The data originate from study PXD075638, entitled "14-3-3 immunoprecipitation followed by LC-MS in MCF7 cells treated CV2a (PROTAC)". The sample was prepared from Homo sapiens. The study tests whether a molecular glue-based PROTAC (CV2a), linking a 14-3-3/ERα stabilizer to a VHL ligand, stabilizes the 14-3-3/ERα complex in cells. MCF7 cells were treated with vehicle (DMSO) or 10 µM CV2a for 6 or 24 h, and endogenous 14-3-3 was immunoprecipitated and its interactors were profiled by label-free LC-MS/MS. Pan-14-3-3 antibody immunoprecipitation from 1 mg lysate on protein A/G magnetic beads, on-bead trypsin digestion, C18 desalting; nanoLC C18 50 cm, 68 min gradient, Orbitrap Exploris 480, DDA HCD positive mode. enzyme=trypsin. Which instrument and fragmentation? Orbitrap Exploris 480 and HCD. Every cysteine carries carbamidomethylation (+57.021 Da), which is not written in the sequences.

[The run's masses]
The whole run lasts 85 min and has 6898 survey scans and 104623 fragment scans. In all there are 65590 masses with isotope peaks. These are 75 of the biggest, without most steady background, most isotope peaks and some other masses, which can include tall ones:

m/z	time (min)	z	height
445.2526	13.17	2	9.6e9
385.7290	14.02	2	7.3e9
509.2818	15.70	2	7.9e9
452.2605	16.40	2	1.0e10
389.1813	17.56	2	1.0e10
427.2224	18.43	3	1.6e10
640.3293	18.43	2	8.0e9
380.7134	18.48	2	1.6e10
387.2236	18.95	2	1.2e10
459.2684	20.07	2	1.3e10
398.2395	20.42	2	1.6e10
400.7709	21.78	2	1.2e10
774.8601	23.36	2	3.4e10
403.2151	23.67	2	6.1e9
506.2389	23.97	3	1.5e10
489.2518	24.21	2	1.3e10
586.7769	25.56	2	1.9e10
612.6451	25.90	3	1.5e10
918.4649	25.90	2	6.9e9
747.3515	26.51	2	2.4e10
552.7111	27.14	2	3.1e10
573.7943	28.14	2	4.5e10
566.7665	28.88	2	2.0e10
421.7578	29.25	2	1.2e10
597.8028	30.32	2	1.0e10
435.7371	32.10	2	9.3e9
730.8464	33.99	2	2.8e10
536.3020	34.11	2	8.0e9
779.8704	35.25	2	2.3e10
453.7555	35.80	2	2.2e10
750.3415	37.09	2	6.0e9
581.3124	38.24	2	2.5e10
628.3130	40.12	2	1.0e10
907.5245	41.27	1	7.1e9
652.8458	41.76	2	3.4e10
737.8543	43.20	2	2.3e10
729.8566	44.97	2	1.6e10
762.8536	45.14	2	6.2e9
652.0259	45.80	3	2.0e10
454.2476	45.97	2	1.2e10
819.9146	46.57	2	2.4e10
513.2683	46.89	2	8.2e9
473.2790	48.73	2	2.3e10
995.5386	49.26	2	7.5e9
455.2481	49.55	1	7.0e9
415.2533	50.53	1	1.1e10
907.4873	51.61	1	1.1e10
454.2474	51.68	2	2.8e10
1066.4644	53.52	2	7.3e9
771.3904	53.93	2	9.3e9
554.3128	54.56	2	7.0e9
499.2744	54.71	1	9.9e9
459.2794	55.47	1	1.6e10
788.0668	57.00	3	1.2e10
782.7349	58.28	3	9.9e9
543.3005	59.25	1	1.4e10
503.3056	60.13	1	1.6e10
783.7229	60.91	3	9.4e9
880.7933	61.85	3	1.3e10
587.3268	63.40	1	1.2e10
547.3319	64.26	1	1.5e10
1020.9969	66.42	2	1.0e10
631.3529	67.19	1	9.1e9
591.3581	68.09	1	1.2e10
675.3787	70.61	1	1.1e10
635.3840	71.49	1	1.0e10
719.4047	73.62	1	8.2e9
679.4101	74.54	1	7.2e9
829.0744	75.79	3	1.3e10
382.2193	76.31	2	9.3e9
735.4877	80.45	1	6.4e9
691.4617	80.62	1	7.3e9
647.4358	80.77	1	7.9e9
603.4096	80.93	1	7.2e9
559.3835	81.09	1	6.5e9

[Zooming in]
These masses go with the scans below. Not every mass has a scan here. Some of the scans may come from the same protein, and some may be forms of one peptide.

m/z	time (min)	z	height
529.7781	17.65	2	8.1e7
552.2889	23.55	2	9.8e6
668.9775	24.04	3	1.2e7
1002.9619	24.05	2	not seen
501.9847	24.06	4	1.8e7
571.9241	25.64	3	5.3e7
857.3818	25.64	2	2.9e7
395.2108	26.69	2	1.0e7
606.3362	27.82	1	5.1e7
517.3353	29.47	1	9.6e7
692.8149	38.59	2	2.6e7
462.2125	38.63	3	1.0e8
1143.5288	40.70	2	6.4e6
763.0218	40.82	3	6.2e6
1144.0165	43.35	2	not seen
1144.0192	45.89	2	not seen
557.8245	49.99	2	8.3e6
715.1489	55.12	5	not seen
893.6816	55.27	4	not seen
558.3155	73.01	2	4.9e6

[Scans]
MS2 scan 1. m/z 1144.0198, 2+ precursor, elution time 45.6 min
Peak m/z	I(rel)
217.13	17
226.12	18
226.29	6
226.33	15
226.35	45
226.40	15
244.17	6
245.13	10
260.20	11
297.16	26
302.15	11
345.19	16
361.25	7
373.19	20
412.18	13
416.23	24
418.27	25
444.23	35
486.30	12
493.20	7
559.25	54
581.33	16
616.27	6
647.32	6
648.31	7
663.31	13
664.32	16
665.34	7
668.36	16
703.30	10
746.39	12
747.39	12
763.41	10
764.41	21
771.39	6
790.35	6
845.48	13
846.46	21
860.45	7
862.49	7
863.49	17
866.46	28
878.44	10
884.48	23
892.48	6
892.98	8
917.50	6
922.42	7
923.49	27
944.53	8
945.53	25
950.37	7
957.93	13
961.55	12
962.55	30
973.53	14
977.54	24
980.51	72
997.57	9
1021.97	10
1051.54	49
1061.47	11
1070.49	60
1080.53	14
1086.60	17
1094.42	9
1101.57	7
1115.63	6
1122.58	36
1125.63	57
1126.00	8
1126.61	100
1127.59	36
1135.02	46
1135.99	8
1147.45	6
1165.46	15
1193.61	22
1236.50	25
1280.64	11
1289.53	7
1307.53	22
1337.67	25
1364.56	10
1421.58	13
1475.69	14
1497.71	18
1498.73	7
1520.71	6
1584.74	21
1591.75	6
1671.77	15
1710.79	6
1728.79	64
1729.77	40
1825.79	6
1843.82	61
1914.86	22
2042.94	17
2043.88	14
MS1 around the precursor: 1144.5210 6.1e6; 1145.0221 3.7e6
Suggested sequence: FPGAAN(+0.98)GSSCGSAAAGGPTSYGTLK
Confidence: firm
Protein: mRNA decay activator protein ZFP36L2 (ZFP36L2, P47974)
Fragment ions: 217.13 [a2] | 226.12 [int. PGA] | 245.13 [b2] | 260.20 [y2] | 297.16 [int. PGAA] | 302.15 [b3] | 345.19 [a4] | 361.25 [y3] | 373.19 [b4] | 412.18 [int. PGAAN(+0.98)] | 416.23 [a5] | 418.27 [y4] | 444.23 [b5] | 559.25 [b6] | 581.33 [y5] | 616.27 [b7] | 668.36 [y6] | 703.30 [b8] | 866.46 [y8] | 922.42 [y20^2+] | 923.49 [y9] | 950.37 [b10] | 957.93 [y21^2+] | 980.51 [y10] | 1021.97 [y23^2+] | 1051.54 [y11] | 1061.47 [y24-H2O^2+] | 1070.49 [y24^2+] | 1094.42 [b12] | 1122.58 [y12] | 1135.02 [precursor-H2O^2+] | 1147.45 [b13-H2O] | 1165.46 [b13] | 1193.61 [y13] | 1236.50 [b14] | 1280.64 [y14] | 1289.53 [b15-H2O] | 1307.53 [b15] | 1337.67 [y15] | 1364.56 [b16] | 1421.58 [b17] | 1497.71 [y16] | 1584.74 [y17] | 1671.77 [y18] | 1710.79 [y19-H2O] | 1728.79 [y19] | 1825.79 [y20-H2O] | 1843.82 [y20] | 1914.86 [y21]

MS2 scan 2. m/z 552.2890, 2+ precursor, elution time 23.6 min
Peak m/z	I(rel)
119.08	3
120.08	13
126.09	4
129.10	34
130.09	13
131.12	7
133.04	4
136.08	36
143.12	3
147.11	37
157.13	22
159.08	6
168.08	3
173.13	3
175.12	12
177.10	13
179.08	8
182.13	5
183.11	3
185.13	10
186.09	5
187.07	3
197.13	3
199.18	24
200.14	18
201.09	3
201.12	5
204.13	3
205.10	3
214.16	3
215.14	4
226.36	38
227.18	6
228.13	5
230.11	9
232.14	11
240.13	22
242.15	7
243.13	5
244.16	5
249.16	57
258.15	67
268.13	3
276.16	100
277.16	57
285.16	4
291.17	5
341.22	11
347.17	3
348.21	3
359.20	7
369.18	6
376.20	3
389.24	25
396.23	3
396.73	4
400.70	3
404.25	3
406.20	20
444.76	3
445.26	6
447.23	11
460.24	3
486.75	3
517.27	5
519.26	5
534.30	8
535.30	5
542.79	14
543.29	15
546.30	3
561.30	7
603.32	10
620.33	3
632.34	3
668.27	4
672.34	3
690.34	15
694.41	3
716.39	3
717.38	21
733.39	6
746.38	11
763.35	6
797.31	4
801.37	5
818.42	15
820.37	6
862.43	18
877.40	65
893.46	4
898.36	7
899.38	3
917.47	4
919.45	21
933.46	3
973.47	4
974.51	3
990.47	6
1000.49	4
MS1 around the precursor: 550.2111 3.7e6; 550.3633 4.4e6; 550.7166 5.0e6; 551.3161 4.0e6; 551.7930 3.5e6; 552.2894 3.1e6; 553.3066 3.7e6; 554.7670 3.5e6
Suggested sequence: LLGGCGVASGGR
Confidence: good
Protein: Tensin-2 (TNS2, Q63HR2)
Fragment ions: 133.04 [immonium C(cam)] | 175.12 [y1] | 199.18 [a2] | 227.18 [b2] | 232.14 [y2] | 341.22 [b4] | 376.20 [y4] | 447.23 [y5] | 546.30 [y6] | 603.32 [y7] | 763.35 [y8] | 820.37 [y9] | 877.40 [y10] | 990.47 [y11]

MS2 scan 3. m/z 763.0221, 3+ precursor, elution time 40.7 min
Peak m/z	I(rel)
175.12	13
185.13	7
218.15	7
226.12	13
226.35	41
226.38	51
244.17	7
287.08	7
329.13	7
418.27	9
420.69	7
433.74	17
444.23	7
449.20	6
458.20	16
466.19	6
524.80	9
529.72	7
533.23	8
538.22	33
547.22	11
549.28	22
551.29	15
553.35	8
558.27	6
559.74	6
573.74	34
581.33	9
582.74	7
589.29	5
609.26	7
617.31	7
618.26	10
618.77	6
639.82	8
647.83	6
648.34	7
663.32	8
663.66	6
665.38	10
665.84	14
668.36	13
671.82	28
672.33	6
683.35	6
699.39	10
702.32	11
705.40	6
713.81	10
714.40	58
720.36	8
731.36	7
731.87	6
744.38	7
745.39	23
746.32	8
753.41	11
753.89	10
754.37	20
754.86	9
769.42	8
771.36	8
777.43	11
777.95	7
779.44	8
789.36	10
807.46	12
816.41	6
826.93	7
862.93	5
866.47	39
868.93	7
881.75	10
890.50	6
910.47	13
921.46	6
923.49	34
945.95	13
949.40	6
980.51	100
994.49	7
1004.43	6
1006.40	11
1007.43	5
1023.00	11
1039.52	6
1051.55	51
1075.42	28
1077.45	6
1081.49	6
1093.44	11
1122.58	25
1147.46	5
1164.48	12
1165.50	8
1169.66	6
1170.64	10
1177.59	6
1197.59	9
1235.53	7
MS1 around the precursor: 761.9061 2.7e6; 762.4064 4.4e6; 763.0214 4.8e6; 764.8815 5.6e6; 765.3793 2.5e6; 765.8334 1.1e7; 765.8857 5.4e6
Suggested sequence: FPGAANGSSCGSAAAGGPTSYGTLK at M+1
Confidence: firm
Protein: mRNA decay activator protein ZFP36L2 (ZFP36L2, P47974)
Fragment ions: 226.12 [int. PGA] | 418.27 [y4] | 433.74 [y8^2+] | 444.23 [b5] | 558.27 [b6] | 581.33 [y5] | 668.36 [y6] | 702.32 [b8] | 769.42 [y7] | 789.36 [b9] | 866.47 [y8] | 923.49 [y9] | 980.51 [y10] | 1006.40 [b11] | 1051.55 [y11] | 1075.42 [b12-H2O] | 1093.44 [b12] | 1122.58 [y12] | 1147.46 [b13-NH3] | 1164.48 [b13] | 1235.53 [b14]

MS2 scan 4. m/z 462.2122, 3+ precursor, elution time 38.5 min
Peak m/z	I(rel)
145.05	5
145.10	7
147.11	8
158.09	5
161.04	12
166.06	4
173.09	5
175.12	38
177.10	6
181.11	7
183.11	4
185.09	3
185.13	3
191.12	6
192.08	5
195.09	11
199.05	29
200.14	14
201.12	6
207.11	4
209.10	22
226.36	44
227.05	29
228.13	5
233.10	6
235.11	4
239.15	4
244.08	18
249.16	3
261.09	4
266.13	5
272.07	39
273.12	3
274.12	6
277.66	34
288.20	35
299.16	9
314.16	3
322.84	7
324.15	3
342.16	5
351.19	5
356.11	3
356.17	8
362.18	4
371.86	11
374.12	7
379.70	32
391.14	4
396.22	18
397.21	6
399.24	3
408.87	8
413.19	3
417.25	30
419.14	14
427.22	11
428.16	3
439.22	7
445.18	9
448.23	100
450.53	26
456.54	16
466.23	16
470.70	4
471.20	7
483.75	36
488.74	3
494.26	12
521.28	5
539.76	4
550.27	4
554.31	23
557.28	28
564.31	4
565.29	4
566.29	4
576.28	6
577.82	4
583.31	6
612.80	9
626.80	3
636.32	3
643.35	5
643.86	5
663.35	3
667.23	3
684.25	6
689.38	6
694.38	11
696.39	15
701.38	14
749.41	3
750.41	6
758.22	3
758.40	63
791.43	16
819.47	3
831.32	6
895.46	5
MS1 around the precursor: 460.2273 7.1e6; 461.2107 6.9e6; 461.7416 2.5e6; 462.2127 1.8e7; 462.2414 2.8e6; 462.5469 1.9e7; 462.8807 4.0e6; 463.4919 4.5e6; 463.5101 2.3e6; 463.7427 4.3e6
Suggested sequence: CQ(-17.03)FAHGFHELR
Confidence: good
Protein: mRNA decay activator protein ZFP36L2 (ZFP36L2, P47974)
Fragment ions: 158.09 [y1-NH3] | 175.12 [y1] | 181.11 [int. AH-CO] | 195.09 [int. HG] | 209.10 [int. AH] | 244.08 [a2] | 266.13 [int. AHG] | 272.07 [b2] | 277.66 [y4^2+] | 288.20 [y2] | 322.84 [y8^3+] | 342.16 [int. HGF] | 351.19 [y5^2+] | 356.17 [int. FAH] | 371.86 [y9^3+] | 379.70 [y6^2+] | 391.14 [a3] | 399.24 [y3-H2O] | 408.87 [y10^3+] | 417.25 [y3] | 419.14 [b3] | 439.22 [y7-H2O^2+] | 448.23 [y7^2+] | 456.54 [precursor-NH3^3+] | 471.20 [int. GFHE] | 483.75 [y8^2+] | 554.31 [y4] | 557.28 [y9^2+] | 612.80 [y10^2+] | 667.23 [b6-NH3] | 701.38 [y5] | 758.40 [y6] | 831.32 [b7] | 895.46 [y7]

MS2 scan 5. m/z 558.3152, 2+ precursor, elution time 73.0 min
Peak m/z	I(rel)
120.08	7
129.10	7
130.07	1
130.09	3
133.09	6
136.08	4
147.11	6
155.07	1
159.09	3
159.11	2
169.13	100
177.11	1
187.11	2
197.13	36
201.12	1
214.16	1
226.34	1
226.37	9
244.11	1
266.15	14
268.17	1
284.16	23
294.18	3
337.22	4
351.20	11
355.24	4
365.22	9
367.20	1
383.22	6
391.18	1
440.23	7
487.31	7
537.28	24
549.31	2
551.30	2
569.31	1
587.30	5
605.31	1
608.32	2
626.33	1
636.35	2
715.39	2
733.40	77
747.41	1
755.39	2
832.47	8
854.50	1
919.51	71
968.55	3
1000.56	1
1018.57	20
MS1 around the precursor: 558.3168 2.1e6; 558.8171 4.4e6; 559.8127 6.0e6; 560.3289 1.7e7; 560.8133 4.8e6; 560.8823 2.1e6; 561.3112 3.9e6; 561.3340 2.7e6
Suggested sequence: PVSVPVWGFK
Confidence: firm
Protein: Proline-rich AKT1 substrate 1 (AKT1S1, Q96B36)
Fragment ions: 120.08 [immonium F] | 129.10 [y1-H2O] | 130.09 [y1-NH3] | 147.11 [y1] | 159.09 [immonium W] | 159.11 [int. VS-CO] | 169.13 [a2] | 187.11 [int. VS] | 197.13 [b2] | 244.11 [int. WG] | 266.15 [b3-H2O] | 284.16 [b3] | 294.18 [y2] | 351.20 [y3] | 365.22 [b4-H2O] | 367.20 [y6^2+] | 391.18 [int. WGF] | 440.23 [int. PVWG] | 537.28 [y4] | 549.31 [precursor-H2O^2+] | 587.30 [int. PVWGF] | 636.35 [y5] | 733.40 [y6] | 747.41 [b7-H2O] | 832.47 [y7] | 919.51 [y8] | 1000.56 [y9-H2O] | 1018.57 [y9]

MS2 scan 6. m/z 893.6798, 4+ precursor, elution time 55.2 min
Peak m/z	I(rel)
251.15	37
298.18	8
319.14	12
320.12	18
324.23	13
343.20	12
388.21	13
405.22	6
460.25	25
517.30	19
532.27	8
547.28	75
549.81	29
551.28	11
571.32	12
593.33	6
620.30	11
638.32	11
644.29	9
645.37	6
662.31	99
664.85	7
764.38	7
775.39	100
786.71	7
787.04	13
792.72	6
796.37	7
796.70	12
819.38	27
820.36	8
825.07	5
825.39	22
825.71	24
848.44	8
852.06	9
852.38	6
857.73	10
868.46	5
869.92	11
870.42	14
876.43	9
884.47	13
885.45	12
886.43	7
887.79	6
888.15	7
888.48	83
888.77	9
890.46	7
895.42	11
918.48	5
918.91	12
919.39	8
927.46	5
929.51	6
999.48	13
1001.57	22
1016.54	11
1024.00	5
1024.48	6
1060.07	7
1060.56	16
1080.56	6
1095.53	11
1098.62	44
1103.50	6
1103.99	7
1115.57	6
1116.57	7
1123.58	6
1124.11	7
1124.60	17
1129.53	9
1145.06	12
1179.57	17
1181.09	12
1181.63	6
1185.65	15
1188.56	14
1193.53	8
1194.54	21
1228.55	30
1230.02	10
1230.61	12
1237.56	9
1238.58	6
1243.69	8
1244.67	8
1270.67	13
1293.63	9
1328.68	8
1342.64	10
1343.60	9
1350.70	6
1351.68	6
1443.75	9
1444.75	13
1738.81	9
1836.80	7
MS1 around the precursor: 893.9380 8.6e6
Suggested sequence: LHHS(+79.97)LSFSGFPSGHHQPPGGLESPLLLDSPTSR
Confidence: speculative
Alternative assignments: LHHSLS(+79.97)FSGFPSGHHQPPGGLESPLLLDSPTSR (speculative); LHHSLSFS(+79.97)GFPSGHHQPPGGLESPLLLDSPTSR (speculative)
Protein: mRNA decay activator protein ZFP36L2 (ZFP36L2, P47974)
Fragment ions (first sequence): 251.15 [b2] | 298.18 [int. SPL] | 324.23 [int. PLL] | 388.21 [b3] | 460.25 [y4] | 547.28 [y5] | 549.81 [y10^2+] | 551.28 [int. PPGGLE] | 593.33 [y11^2+] | 644.29 [y6-H2O] | 662.31 [y6] | 775.39 [y7] | 796.37 [b22^3+] | 796.70 [b22^3+ isotope] | 857.73 [b24^3+] | 868.46 [y17^2+] | 869.92 [b16-H3PO4^2+] | 870.42 [b16-H3PO4^2+ isotope] | 888.48 [y8] | 895.42 [b25^3+] | 918.91 [b16^2+] | 1001.57 [y9] | 1024.00 [b20-H3PO4^2+] | 1060.56 [y20-H2O^2+] | 1095.53 [b10-H3PO4] | 1098.62 [y10] | 1129.53 [b21^2+] | 1145.06 [b22-H3PO4^2+] | 1181.09 [y23-H2O^2+] | 1185.65 [y11] | 1188.56 [b23-H3PO4^2+] | 1193.53 [b10] | 1228.55 [b23-H2O^2+] | 1237.56 [b23^2+] | 1293.63 [b25-H3PO4^2+] | 1342.64 [b25^2+] | 1738.81 [b16-H3PO4] | 1836.80 [b16]

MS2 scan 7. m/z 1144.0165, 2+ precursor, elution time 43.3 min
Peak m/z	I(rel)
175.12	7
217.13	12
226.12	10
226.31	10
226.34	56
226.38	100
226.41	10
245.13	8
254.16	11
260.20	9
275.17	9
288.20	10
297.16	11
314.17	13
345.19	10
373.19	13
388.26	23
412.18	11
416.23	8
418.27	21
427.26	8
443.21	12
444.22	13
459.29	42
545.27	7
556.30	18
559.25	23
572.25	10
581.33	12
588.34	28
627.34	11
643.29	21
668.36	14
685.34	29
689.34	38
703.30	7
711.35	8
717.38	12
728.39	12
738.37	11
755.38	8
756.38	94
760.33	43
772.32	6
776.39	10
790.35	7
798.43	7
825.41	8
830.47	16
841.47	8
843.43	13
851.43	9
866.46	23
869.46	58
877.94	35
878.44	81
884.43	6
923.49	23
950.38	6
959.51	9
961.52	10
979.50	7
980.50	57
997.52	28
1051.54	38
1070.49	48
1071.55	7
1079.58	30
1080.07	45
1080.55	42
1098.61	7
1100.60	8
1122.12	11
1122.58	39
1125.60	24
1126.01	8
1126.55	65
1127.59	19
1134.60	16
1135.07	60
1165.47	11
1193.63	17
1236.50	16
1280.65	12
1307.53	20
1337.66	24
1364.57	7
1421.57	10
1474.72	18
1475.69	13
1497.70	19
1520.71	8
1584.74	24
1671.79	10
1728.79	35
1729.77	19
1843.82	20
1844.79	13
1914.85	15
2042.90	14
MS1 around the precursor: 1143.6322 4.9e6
The same precursor as scan 1, but 2 min earlier. The peaks in common include that scan's y15, y16, y17, y18, y19, y20, y21 and y24^2+.
Suggested sequence: FPGAAN(+0.98)GSSCGSAAAGGPTSYGTLK
Confidence: firm
Protein: mRNA decay activator protein ZFP36L2 (ZFP36L2, P47974)
Fragment ions: 217.13 [a2] | 226.12 [int. PGA] | 245.13 [b2] | 260.20 [y2] | 297.16 [int. PGAA] | 345.19 [a4] | 373.19 [b4] | 412.18 [int. PGAAN(+0.98)] | 416.23 [a5] | 418.27 [y4] | 444.22 [b5] | 559.25 [b6] | 581.33 [y5] | 668.36 [y6] | 703.30 [b8] | 772.32 [b9-H2O] | 790.35 [b9] | 866.46 [y8] | 923.49 [y9] | 950.38 [b10] | 980.50 [y10] | 1051.54 [y11] | 1070.49 [y24^2+] | 1122.58 [y12] | 1165.47 [b13] | 1193.63 [y13] | 1236.50 [b14] | 1280.65 [y14] | 1307.53 [b15] | 1337.66 [y15] | 1364.57 [b16] | 1421.57 [b17] | 1497.70 [y16] | 1584.74 [y17] | 1671.79 [y18] | 1728.79 [y19] | 1843.82 [y20] | 1914.85 [y21] | 2042.90 [y23]

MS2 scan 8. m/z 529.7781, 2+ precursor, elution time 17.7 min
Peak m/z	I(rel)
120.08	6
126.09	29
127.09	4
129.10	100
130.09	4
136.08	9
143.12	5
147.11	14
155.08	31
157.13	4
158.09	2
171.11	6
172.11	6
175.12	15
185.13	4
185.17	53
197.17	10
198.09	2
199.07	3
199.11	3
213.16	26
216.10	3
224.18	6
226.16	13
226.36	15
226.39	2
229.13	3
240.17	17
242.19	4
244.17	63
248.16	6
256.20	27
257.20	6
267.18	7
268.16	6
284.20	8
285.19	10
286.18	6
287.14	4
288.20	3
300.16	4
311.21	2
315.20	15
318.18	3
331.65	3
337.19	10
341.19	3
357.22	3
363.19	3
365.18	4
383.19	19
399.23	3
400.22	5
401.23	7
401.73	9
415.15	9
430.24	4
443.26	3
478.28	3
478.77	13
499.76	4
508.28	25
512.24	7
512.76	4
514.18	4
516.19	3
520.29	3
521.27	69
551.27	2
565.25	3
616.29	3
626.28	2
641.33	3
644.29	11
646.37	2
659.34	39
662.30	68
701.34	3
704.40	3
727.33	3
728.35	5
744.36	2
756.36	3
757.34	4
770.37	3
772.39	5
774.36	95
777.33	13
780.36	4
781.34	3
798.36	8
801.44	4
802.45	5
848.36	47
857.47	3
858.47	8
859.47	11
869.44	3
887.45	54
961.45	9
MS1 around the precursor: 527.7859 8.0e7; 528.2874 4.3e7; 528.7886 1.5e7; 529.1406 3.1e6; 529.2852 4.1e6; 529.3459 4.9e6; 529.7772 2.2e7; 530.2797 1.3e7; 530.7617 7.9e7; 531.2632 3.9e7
Suggested sequence: unassigned
Seems to contain ions of: VLADPSDDTK/2 at m/z 530.76, with 147.11 [y1] | 213.16 [b2] | 248.16 [y2] | 284.20 [b3] | 363.19 [y3] | 565.25 [y5] | 662.30 [y6] | 777.33 [y7] | 848.36 [y8] | 961.45 [y9]

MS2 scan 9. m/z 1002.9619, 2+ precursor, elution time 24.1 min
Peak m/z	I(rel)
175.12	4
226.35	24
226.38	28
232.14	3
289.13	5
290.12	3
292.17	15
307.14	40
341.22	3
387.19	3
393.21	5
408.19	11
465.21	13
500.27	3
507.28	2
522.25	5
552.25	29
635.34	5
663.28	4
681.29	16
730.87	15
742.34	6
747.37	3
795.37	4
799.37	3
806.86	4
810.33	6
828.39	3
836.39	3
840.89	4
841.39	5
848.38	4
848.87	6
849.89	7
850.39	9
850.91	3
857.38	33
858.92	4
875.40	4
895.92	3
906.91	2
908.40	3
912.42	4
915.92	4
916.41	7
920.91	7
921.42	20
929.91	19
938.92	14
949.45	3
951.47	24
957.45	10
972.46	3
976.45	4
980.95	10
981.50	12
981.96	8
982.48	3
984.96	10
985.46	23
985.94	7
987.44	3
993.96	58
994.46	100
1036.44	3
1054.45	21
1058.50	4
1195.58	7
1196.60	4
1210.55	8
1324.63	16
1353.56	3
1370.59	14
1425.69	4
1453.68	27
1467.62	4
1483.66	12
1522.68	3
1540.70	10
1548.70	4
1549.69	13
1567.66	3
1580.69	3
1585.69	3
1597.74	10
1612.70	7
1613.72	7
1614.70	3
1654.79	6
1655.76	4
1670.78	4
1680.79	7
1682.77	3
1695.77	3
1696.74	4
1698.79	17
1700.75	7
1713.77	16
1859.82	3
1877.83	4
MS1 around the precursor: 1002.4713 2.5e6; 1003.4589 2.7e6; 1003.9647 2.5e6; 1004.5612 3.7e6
Suggested sequence: YKTELCRPFEESGTCK
Confidence: firm
Protein: mRNA decay activator protein ZFP36L2 (ZFP36L2, P47974)
Fragment ions: 289.13 [y2-H2O] | 290.12 [y2-NH3] | 292.17 [b2] | 307.14 [y2] | 393.21 [b3] | 408.19 [y3] | 465.21 [y4] | 522.25 [b4] | 552.25 [y5] | 635.34 [b5] | 663.28 [y6-H2O] | 681.29 [y6] | 742.34 [y12^2+] | 795.37 [b6] | 799.37 [b13^2+] | 806.86 [y13^2+] | 810.33 [y7] | 840.89 [b14-H2O^2+] | 841.39 [b14-NH3^2+] | 848.38 [y14-H2O^2+] | 848.87 [y14-NH3^2+] | 849.89 [b14^2+] | 850.39 [b14^2+ isotope] | 857.38 [y14^2+] | 912.42 [y15-H2O^2+] | 920.91 [b15-H2O^2+] | 921.42 [y15^2+] | 929.91 [b15^2+] | 951.47 [b7] | 993.96 [precursor-H2O^2+] | 994.46 [precursor-NH3^2+] | 1036.44 [y9-H2O] | 1054.45 [y9] | 1195.58 [b9] | 1210.55 [y10] | 1324.63 [b10] | 1353.56 [y11-NH3] | 1370.59 [y11] | 1453.68 [b11] | 1483.66 [y12] | 1522.68 [b12-H2O] | 1540.70 [b12] | 1580.69 [b13-NH3] | 1597.74 [b13] | 1612.70 [y13] | 1670.78 [a14] | 1680.79 [b14-H2O] | 1696.74 [y14-NH3] | 1698.79 [b14] | 1713.77 [y14]

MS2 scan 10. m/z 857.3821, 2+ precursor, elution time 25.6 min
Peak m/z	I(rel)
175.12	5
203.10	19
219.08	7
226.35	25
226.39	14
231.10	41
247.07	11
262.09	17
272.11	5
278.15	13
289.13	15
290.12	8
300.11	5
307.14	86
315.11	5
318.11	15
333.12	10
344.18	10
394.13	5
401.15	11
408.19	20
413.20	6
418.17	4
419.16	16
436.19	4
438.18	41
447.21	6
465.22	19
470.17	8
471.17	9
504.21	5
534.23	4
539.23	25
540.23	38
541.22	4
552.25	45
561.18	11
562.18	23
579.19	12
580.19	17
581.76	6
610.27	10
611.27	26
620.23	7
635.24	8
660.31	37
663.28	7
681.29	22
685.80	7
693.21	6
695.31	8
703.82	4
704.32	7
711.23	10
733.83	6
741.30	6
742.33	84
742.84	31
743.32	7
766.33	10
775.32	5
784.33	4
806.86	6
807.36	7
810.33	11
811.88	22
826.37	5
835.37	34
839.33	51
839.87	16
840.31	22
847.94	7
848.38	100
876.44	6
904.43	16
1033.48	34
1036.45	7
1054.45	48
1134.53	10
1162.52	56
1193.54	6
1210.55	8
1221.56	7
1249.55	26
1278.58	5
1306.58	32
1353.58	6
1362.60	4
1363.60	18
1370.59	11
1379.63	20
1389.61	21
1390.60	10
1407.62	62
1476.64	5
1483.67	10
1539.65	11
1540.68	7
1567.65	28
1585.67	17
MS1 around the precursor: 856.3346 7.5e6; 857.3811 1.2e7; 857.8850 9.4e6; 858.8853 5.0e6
Compared with scan 9, the neutral mass is about 291.16 Da lighter. The peaks in common include scan 9's y5, y6, y7, y9, y10, y11, y12 and y13^2+. Shifted by that mass: scan 9's b4 to 231.10 (b2 here), b5 to 344.18 (b3 here), b7 to 660.31 (b5 here), b9 to 904.43 (b7 here), b10 to 1033.48 (b8 here).
Suggested sequence: TELCRPFEESGTCK
Confidence: firm
Protein: mRNA decay activator protein ZFP36L2 (ZFP36L2, P47974)
Fragment ions: 203.10 [a2] | 231.10 [b2] | 262.09 [int. TC] | 289.13 [y2-H2O] | 290.12 [y2-NH3] | 307.14 [y2] | 344.18 [b3] | 408.19 [y3] | 447.21 [y4-H2O] | 465.22 [y4] | 552.25 [y5] | 581.76 [b9^2+] | 660.31 [b5] | 663.28 [y6-H2O] | 681.29 [y6] | 685.80 [y11^2+] | 695.31 [b12-H2O^2+] | 704.32 [b12^2+] | 733.83 [y12-NH3^2+] | 775.32 [b13-H2O^2+] | 784.33 [b13^2+] | 806.86 [y13^2+] | 807.36 [y13^2+ isotope] | 810.33 [y7] | 848.38 [precursor-H2O^2+] | 876.44 [a7] | 904.43 [b7] | 1033.48 [b8] | 1036.45 [y9-H2O] | 1054.45 [y9] | 1134.53 [a9] | 1162.52 [b9] | 1193.54 [y10-NH3] | 1210.55 [y10] | 1221.56 [a10] | 1249.55 [b10] | 1278.58 [a11] | 1306.58 [b11] | 1370.59 [y11] | 1379.63 [a12] | 1389.61 [b12-H2O] | 1390.60 [b12-NH3] | 1407.62 [b12] | 1483.67 [y12] | 1539.65 [a13] | 1567.65 [b13]

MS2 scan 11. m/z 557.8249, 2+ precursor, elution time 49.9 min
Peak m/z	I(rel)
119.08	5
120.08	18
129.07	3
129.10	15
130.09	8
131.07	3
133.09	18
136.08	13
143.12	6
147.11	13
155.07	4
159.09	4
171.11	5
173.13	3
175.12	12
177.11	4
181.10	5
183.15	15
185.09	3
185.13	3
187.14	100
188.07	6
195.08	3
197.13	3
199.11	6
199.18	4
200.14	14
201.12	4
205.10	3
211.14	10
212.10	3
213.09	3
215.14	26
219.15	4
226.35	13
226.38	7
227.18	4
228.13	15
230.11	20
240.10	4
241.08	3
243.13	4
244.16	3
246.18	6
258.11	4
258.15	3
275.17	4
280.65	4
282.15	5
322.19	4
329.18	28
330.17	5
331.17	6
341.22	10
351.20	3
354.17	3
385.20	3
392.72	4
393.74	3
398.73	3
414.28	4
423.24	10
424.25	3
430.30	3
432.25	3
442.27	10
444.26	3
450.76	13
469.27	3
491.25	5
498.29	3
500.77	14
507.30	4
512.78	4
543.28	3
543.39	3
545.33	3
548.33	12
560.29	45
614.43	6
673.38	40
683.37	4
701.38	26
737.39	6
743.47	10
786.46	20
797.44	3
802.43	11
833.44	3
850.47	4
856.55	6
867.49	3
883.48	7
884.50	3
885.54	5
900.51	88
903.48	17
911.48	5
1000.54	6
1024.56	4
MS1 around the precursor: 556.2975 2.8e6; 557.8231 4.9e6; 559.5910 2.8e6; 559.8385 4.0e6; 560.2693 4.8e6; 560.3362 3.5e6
Suggested sequence: TINLIHTFR
Confidence: firm
Protein: Actin-related protein 2/3 complex subunit 2 (ARPC2, O15144)
Fragment ions: 120.08 [immonium F] | 175.12 [y1] | 187.14 [a2] | 197.13 [b2-H2O] | 199.18 [int. LI-CO] | 200.14 [int. IN-CO] | 215.14 [b2] | 227.18 [int. LI] | 228.13 [int. IN] | 280.65 [y4^2+] | 322.19 [y2] | 329.18 [b3] | 341.22 [int. INL] | 393.74 [y6^2+] | 414.28 [a4] | 423.24 [y3] | 442.27 [b4] | 450.76 [y7^2+] | 498.29 [y8-H2O^2+] | 507.30 [y8^2+] | 560.29 [y4] | 673.38 [y5] | 786.46 [y6] | 883.48 [y7-NH3] | 900.51 [y7]

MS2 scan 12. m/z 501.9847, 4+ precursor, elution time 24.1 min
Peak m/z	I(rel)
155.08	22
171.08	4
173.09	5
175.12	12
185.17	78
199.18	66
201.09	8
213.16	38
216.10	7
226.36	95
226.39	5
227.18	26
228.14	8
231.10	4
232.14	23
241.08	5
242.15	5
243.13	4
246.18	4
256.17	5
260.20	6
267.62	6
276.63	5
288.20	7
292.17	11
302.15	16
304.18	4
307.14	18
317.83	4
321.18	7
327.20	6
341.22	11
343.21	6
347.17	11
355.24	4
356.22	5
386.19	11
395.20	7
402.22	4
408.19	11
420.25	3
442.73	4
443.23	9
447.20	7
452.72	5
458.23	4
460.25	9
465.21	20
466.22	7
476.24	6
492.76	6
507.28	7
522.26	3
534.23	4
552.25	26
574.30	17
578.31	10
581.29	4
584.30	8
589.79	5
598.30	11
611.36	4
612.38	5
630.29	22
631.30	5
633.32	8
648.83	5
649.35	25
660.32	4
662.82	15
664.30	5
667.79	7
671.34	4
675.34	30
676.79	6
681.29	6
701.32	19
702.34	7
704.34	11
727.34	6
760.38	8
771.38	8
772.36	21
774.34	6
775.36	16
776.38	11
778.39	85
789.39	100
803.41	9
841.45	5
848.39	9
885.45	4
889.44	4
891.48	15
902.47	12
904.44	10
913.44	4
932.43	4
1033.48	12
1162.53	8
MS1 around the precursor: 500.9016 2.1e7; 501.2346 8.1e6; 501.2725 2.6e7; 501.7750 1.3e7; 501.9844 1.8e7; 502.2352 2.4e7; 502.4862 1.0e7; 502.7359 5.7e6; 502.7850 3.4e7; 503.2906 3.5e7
The same neutral mass as scan 9, in a different charge state and at about the same time. Recurring here: scan 9's b2, b4, y2, y3, y4, y5 and y6.
Suggested sequence: YKTELCRPFEESGTCK
Confidence: good
Protein: mRNA decay activator protein ZFP36L2 (ZFP36L2, P47974)
Fragment ions: 267.62 [y5-H2O^2+] | 276.63 [y5^2+] | 292.17 [b2] | 307.14 [y2] | 317.83 [b7^3+] | 408.19 [y3] | 447.20 [y4-H2O] | 465.21 [y4] | 476.24 [b7^2+] | 522.26 [b4] | 534.23 [y5-H2O] | 552.25 [y5] | 598.30 [b9^2+] | 662.82 [b10^2+] | 676.79 [y11-H2O^2+] | 681.29 [y6] | 727.34 [b11^2+]
Another precursor seems to contribute: LLEAASVSSK/2 at m/z 502.78, with 227.18 [b2] | 321.18 [y3] | 356.22 [b3] | 420.25 [y4] | 507.28 [y5] | 578.31 [y6] | 649.35 [y7] | 778.39 [y8] | 891.48 [y9]

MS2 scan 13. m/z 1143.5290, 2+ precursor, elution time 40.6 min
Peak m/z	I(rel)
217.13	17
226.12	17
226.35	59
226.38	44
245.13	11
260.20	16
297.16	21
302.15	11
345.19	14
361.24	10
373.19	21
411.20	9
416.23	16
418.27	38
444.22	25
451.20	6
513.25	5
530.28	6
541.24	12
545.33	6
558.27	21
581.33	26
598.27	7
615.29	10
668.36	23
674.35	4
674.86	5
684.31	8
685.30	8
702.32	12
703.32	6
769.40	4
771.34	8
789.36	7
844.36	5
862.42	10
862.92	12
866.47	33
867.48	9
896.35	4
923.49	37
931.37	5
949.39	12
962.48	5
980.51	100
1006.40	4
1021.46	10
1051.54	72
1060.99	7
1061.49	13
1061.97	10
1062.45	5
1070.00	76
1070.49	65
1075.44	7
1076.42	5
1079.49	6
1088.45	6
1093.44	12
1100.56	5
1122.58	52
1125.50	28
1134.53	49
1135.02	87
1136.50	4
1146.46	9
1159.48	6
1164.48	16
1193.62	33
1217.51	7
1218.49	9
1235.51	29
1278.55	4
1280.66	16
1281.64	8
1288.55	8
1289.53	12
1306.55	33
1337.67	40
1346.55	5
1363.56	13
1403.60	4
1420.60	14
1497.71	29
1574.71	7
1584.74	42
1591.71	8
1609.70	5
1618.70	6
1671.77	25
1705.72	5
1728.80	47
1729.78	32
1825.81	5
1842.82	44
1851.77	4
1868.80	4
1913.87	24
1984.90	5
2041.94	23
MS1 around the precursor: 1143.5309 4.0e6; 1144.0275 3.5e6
Relative to scan 7, this peptide measures about 0.97 Da lighter. Shared peaks include scan 7's y12, y13, y14, y15, y16, y17, y18 and y19. Shifted by that mass: that scan's b6 to 558.27, b8 to 702.32, b9 to 789.36, b10 to 949.39, b13 to 1164.48.
Suggested sequence: FPGAANGSSCGSAAAGGPTSYGTLK
Confidence: firm
Protein: mRNA decay activator protein ZFP36L2 (ZFP36L2, P47974)
Fragment ions: 217.13 [a2] | 226.12 [int. PGA] | 245.13 [b2] | 260.20 [y2] | 297.16 [int. PGAA] | 302.15 [b3] | 345.19 [a4] | 361.24 [y3] | 373.19 [b4] | 411.20 [int. PGAAN] | 416.23 [a5] | 418.27 [y4] | 444.22 [b5] | 530.28 [a6] | 541.24 [b6-NH3] | 558.27 [b6] | 581.33 [y5] | 598.27 [b7-NH3] | 615.29 [b7] | 668.36 [y6] | 684.31 [b8-H2O] | 685.30 [b8-NH3] | 702.32 [b8] | 769.40 [y7] | 771.34 [b9-H2O] | 789.36 [b9] | 866.47 [y8] | 923.49 [y9] | 931.37 [b10-H2O] | 949.39 [b10] | 962.48 [y10-H2O] | 980.51 [y10] | 1006.40 [b11] | 1021.46 [y23^2+] | 1051.54 [y11] | 1060.99 [y24-H2O^2+] | 1061.49 [y24-NH3^2+] | 1070.00 [y24^2+] | 1075.44 [b12-H2O] | 1076.42 [b12-NH3] | 1093.44 [b12] | 1122.58 [y12] | 1134.53 [precursor-H2O^2+] | 1135.02 [precursor-NH3^2+] | 1146.46 [b13-H2O] | 1164.48 [b13] | 1193.62 [y13] | 1217.51 [b14-H2O] | 1218.49 [b14-NH3] | 1235.51 [b14] | 1278.55 [a15] | 1280.66 [y14] | 1288.55 [b15-H2O] | 1289.53 [b15-NH3] | 1306.55 [b15] | 1337.67 [y15] | 1346.55 [b16-NH3] | 1363.56 [b16] | 1420.60 [b17] | 1497.71 [y16] | 1584.74 [y17] | 1618.70 [b19] | 1671.77 [y18] | 1705.72 [b20] | 1728.80 [y19] | 1825.81 [y20-NH3] | 1842.82 [y20] | 1851.77 [b21-NH3] | 1868.80 [b21] | 1913.87 [y21] | 1984.90 [y22] | 2041.94 [y23]

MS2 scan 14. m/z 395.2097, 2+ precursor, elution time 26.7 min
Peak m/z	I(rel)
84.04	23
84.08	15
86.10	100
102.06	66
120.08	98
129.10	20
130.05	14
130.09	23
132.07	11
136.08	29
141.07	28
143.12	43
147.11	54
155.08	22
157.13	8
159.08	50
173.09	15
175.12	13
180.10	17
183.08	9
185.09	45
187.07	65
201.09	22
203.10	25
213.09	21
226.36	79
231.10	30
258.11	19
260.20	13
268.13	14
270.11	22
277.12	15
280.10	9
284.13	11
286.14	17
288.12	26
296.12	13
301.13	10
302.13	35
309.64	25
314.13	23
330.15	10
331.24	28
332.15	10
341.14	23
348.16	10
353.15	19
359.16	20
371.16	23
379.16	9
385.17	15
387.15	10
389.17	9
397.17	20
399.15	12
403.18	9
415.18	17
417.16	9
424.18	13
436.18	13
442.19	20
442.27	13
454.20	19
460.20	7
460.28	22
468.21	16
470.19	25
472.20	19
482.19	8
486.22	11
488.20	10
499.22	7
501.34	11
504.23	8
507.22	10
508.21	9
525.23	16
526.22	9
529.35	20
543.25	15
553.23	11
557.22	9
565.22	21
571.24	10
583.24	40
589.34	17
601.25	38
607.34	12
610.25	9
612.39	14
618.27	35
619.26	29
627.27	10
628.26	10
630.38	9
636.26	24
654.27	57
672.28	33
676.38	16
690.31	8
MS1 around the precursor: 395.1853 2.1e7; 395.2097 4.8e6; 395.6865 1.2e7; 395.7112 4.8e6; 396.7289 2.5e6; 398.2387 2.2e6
Suggested sequence: EAFE(-18.01)AIK
Confidence: speculative
Alternative assignments: EAFE(-18.01)ALK (speculative)
Protein: Large ribosomal subunit protein mL63 (MRPL57, Q9BQC6) (or a close relative), if the peptide is right
Fragment ions (first sequence): 84.04 [immonium E-H2O] | 84.08 [immonium K-NH3] | 86.10 [immonium L/I] | 102.06 [a1] | 120.08 [immonium F] | 129.10 [y1-H2O] | 130.09 [y1-NH3] | 147.11 [y1] | 173.09 [a2] | 183.08 [b2-H2O] | 201.09 [b2] | 260.20 [y2] | 330.15 [b3-H2O] | 331.24 [y3] | 348.16 [b3] | 442.27 [y4] | 589.34 [y5]

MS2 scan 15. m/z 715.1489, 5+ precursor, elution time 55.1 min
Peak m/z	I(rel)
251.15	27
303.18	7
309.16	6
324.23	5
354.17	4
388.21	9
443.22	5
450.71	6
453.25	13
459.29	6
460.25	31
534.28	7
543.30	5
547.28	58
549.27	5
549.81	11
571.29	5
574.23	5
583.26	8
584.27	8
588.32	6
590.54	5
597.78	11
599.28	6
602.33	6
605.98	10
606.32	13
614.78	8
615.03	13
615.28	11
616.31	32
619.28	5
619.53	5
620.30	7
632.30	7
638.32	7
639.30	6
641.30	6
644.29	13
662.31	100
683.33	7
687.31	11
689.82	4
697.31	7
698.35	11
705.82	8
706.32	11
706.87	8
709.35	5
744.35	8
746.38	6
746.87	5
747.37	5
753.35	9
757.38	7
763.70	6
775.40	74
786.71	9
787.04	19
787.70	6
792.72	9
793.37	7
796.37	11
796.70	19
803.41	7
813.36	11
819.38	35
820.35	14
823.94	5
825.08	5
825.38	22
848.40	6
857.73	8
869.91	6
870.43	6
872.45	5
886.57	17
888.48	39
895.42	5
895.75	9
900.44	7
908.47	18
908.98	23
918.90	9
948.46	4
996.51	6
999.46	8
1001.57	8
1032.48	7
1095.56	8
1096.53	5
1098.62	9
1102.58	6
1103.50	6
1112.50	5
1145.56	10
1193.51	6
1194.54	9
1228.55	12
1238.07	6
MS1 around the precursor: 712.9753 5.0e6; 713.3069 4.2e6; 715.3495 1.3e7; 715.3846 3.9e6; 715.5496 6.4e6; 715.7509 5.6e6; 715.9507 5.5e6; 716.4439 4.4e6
Suggested sequence: LHHSLS(+79.97)FSGFPSGHHQPPGGLESPLLLDSPTSR
Confidence: speculative
Alternative assignments: LHHSLSFS(+79.97)GFPSGHHQPPGGLESPLLLDSPTSR (speculative); LHHS(+79.97)LSFSGFPSGHHQPPGGLESPLLLDSPTSR (speculative); LHHSLSFSGFPSGHHQPPGGLES(+79.97)PLLLDSPTSR (speculative)
Protein: mRNA decay activator protein ZFP36L2 (ZFP36L2, P47974), if the peptide is right
Fragment ions (first sequence): 251.15 [b2] | 309.16 [int. PPGG] | 324.23 [int. PLL] | 388.21 [b3] | 443.22 [y4-NH3] | 460.25 [y4] | 547.28 [y5] | 549.81 [y10^2+] | 588.32 [b5] | 644.29 [int. PSGHHQ] | 662.31 [y6] | 753.35 [b21^3+] | 757.38 [y7-H2O] | 775.40 [y7] | 796.37 [b22^3+] | 796.70 [b22^3+ isotope] | 825.38 [b23^3+] | 857.73 [b24^3+] | 869.91 [b16-H3PO4^2+] | 888.48 [y8] | 895.42 [b25^3+] | 895.75 [b25^3+ isotope] | 918.90 [b16^2+] | 948.46 [b9-H3PO4] | 1001.57 [y9] | 1095.56 [b10-H3PO4] | 1098.62 [y10] | 1193.51 [b10] | 1228.55 [b23-H2O^2+]

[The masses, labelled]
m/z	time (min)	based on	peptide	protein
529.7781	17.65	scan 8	unknown	-
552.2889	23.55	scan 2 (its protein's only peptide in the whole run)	LLGGCGVASGGR	TNS2 (rests on one peptide)
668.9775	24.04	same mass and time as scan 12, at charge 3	YKTELCRPFEESGTCK	ZFP36L2
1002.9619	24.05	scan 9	YKTELCRPFEESGTCK	ZFP36L2
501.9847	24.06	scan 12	YKTELCRPFEESGTCK	ZFP36L2
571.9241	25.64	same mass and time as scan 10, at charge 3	TELCRPFEESGTCK	ZFP36L2
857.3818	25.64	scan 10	TELCRPFEESGTCK	ZFP36L2
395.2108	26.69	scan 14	EAFE(-18.01)AIK (only a guess)	MRPL57 (or a close relative), if the peptide is right
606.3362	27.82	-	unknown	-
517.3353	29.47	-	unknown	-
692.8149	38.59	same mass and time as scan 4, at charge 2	CQ(-17.03)FAHGFHELR	ZFP36L2
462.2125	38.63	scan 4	CQ(-17.03)FAHGFHELR	ZFP36L2
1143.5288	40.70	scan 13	FPGAANGSSCGSAAAGGPTSYGTLK	ZFP36L2
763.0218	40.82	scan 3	FPGAANGSSCGSAAAGGPTSYGTLK at M+1	ZFP36L2
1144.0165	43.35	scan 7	FPGAAN(+0.98)GSSCGSAAAGGPTSYGTLK	ZFP36L2
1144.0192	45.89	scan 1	FPGAAN(+0.98)GSSCGSAAAGGPTSYGTLK	ZFP36L2
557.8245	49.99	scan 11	TINLIHTFR	ARPC2
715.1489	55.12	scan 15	LHHSLS(+79.97)FSGFPSGHHQPPGGLESPLLLDSPTSR (only a guess)	ZFP36L2, if the peptide is right
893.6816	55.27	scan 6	LHHS(+79.97)LSFSGFPSGHHQPPGGLESPLLLDSPTSR (site uncertain)	ZFP36L2
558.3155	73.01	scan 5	PVSVPVWGFK	AKT1S1

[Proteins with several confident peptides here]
- Scans 1, 3, 4, 6, 7, 9, 10, 12 and 13: 5 peptides of mRNA decay activator protein ZFP36L2 (ZFP36L2, P47974). These scans cover residues 78-102, 154-169, 174-184 and 254-286 of its 494 residues. Scan 15 may belong here too.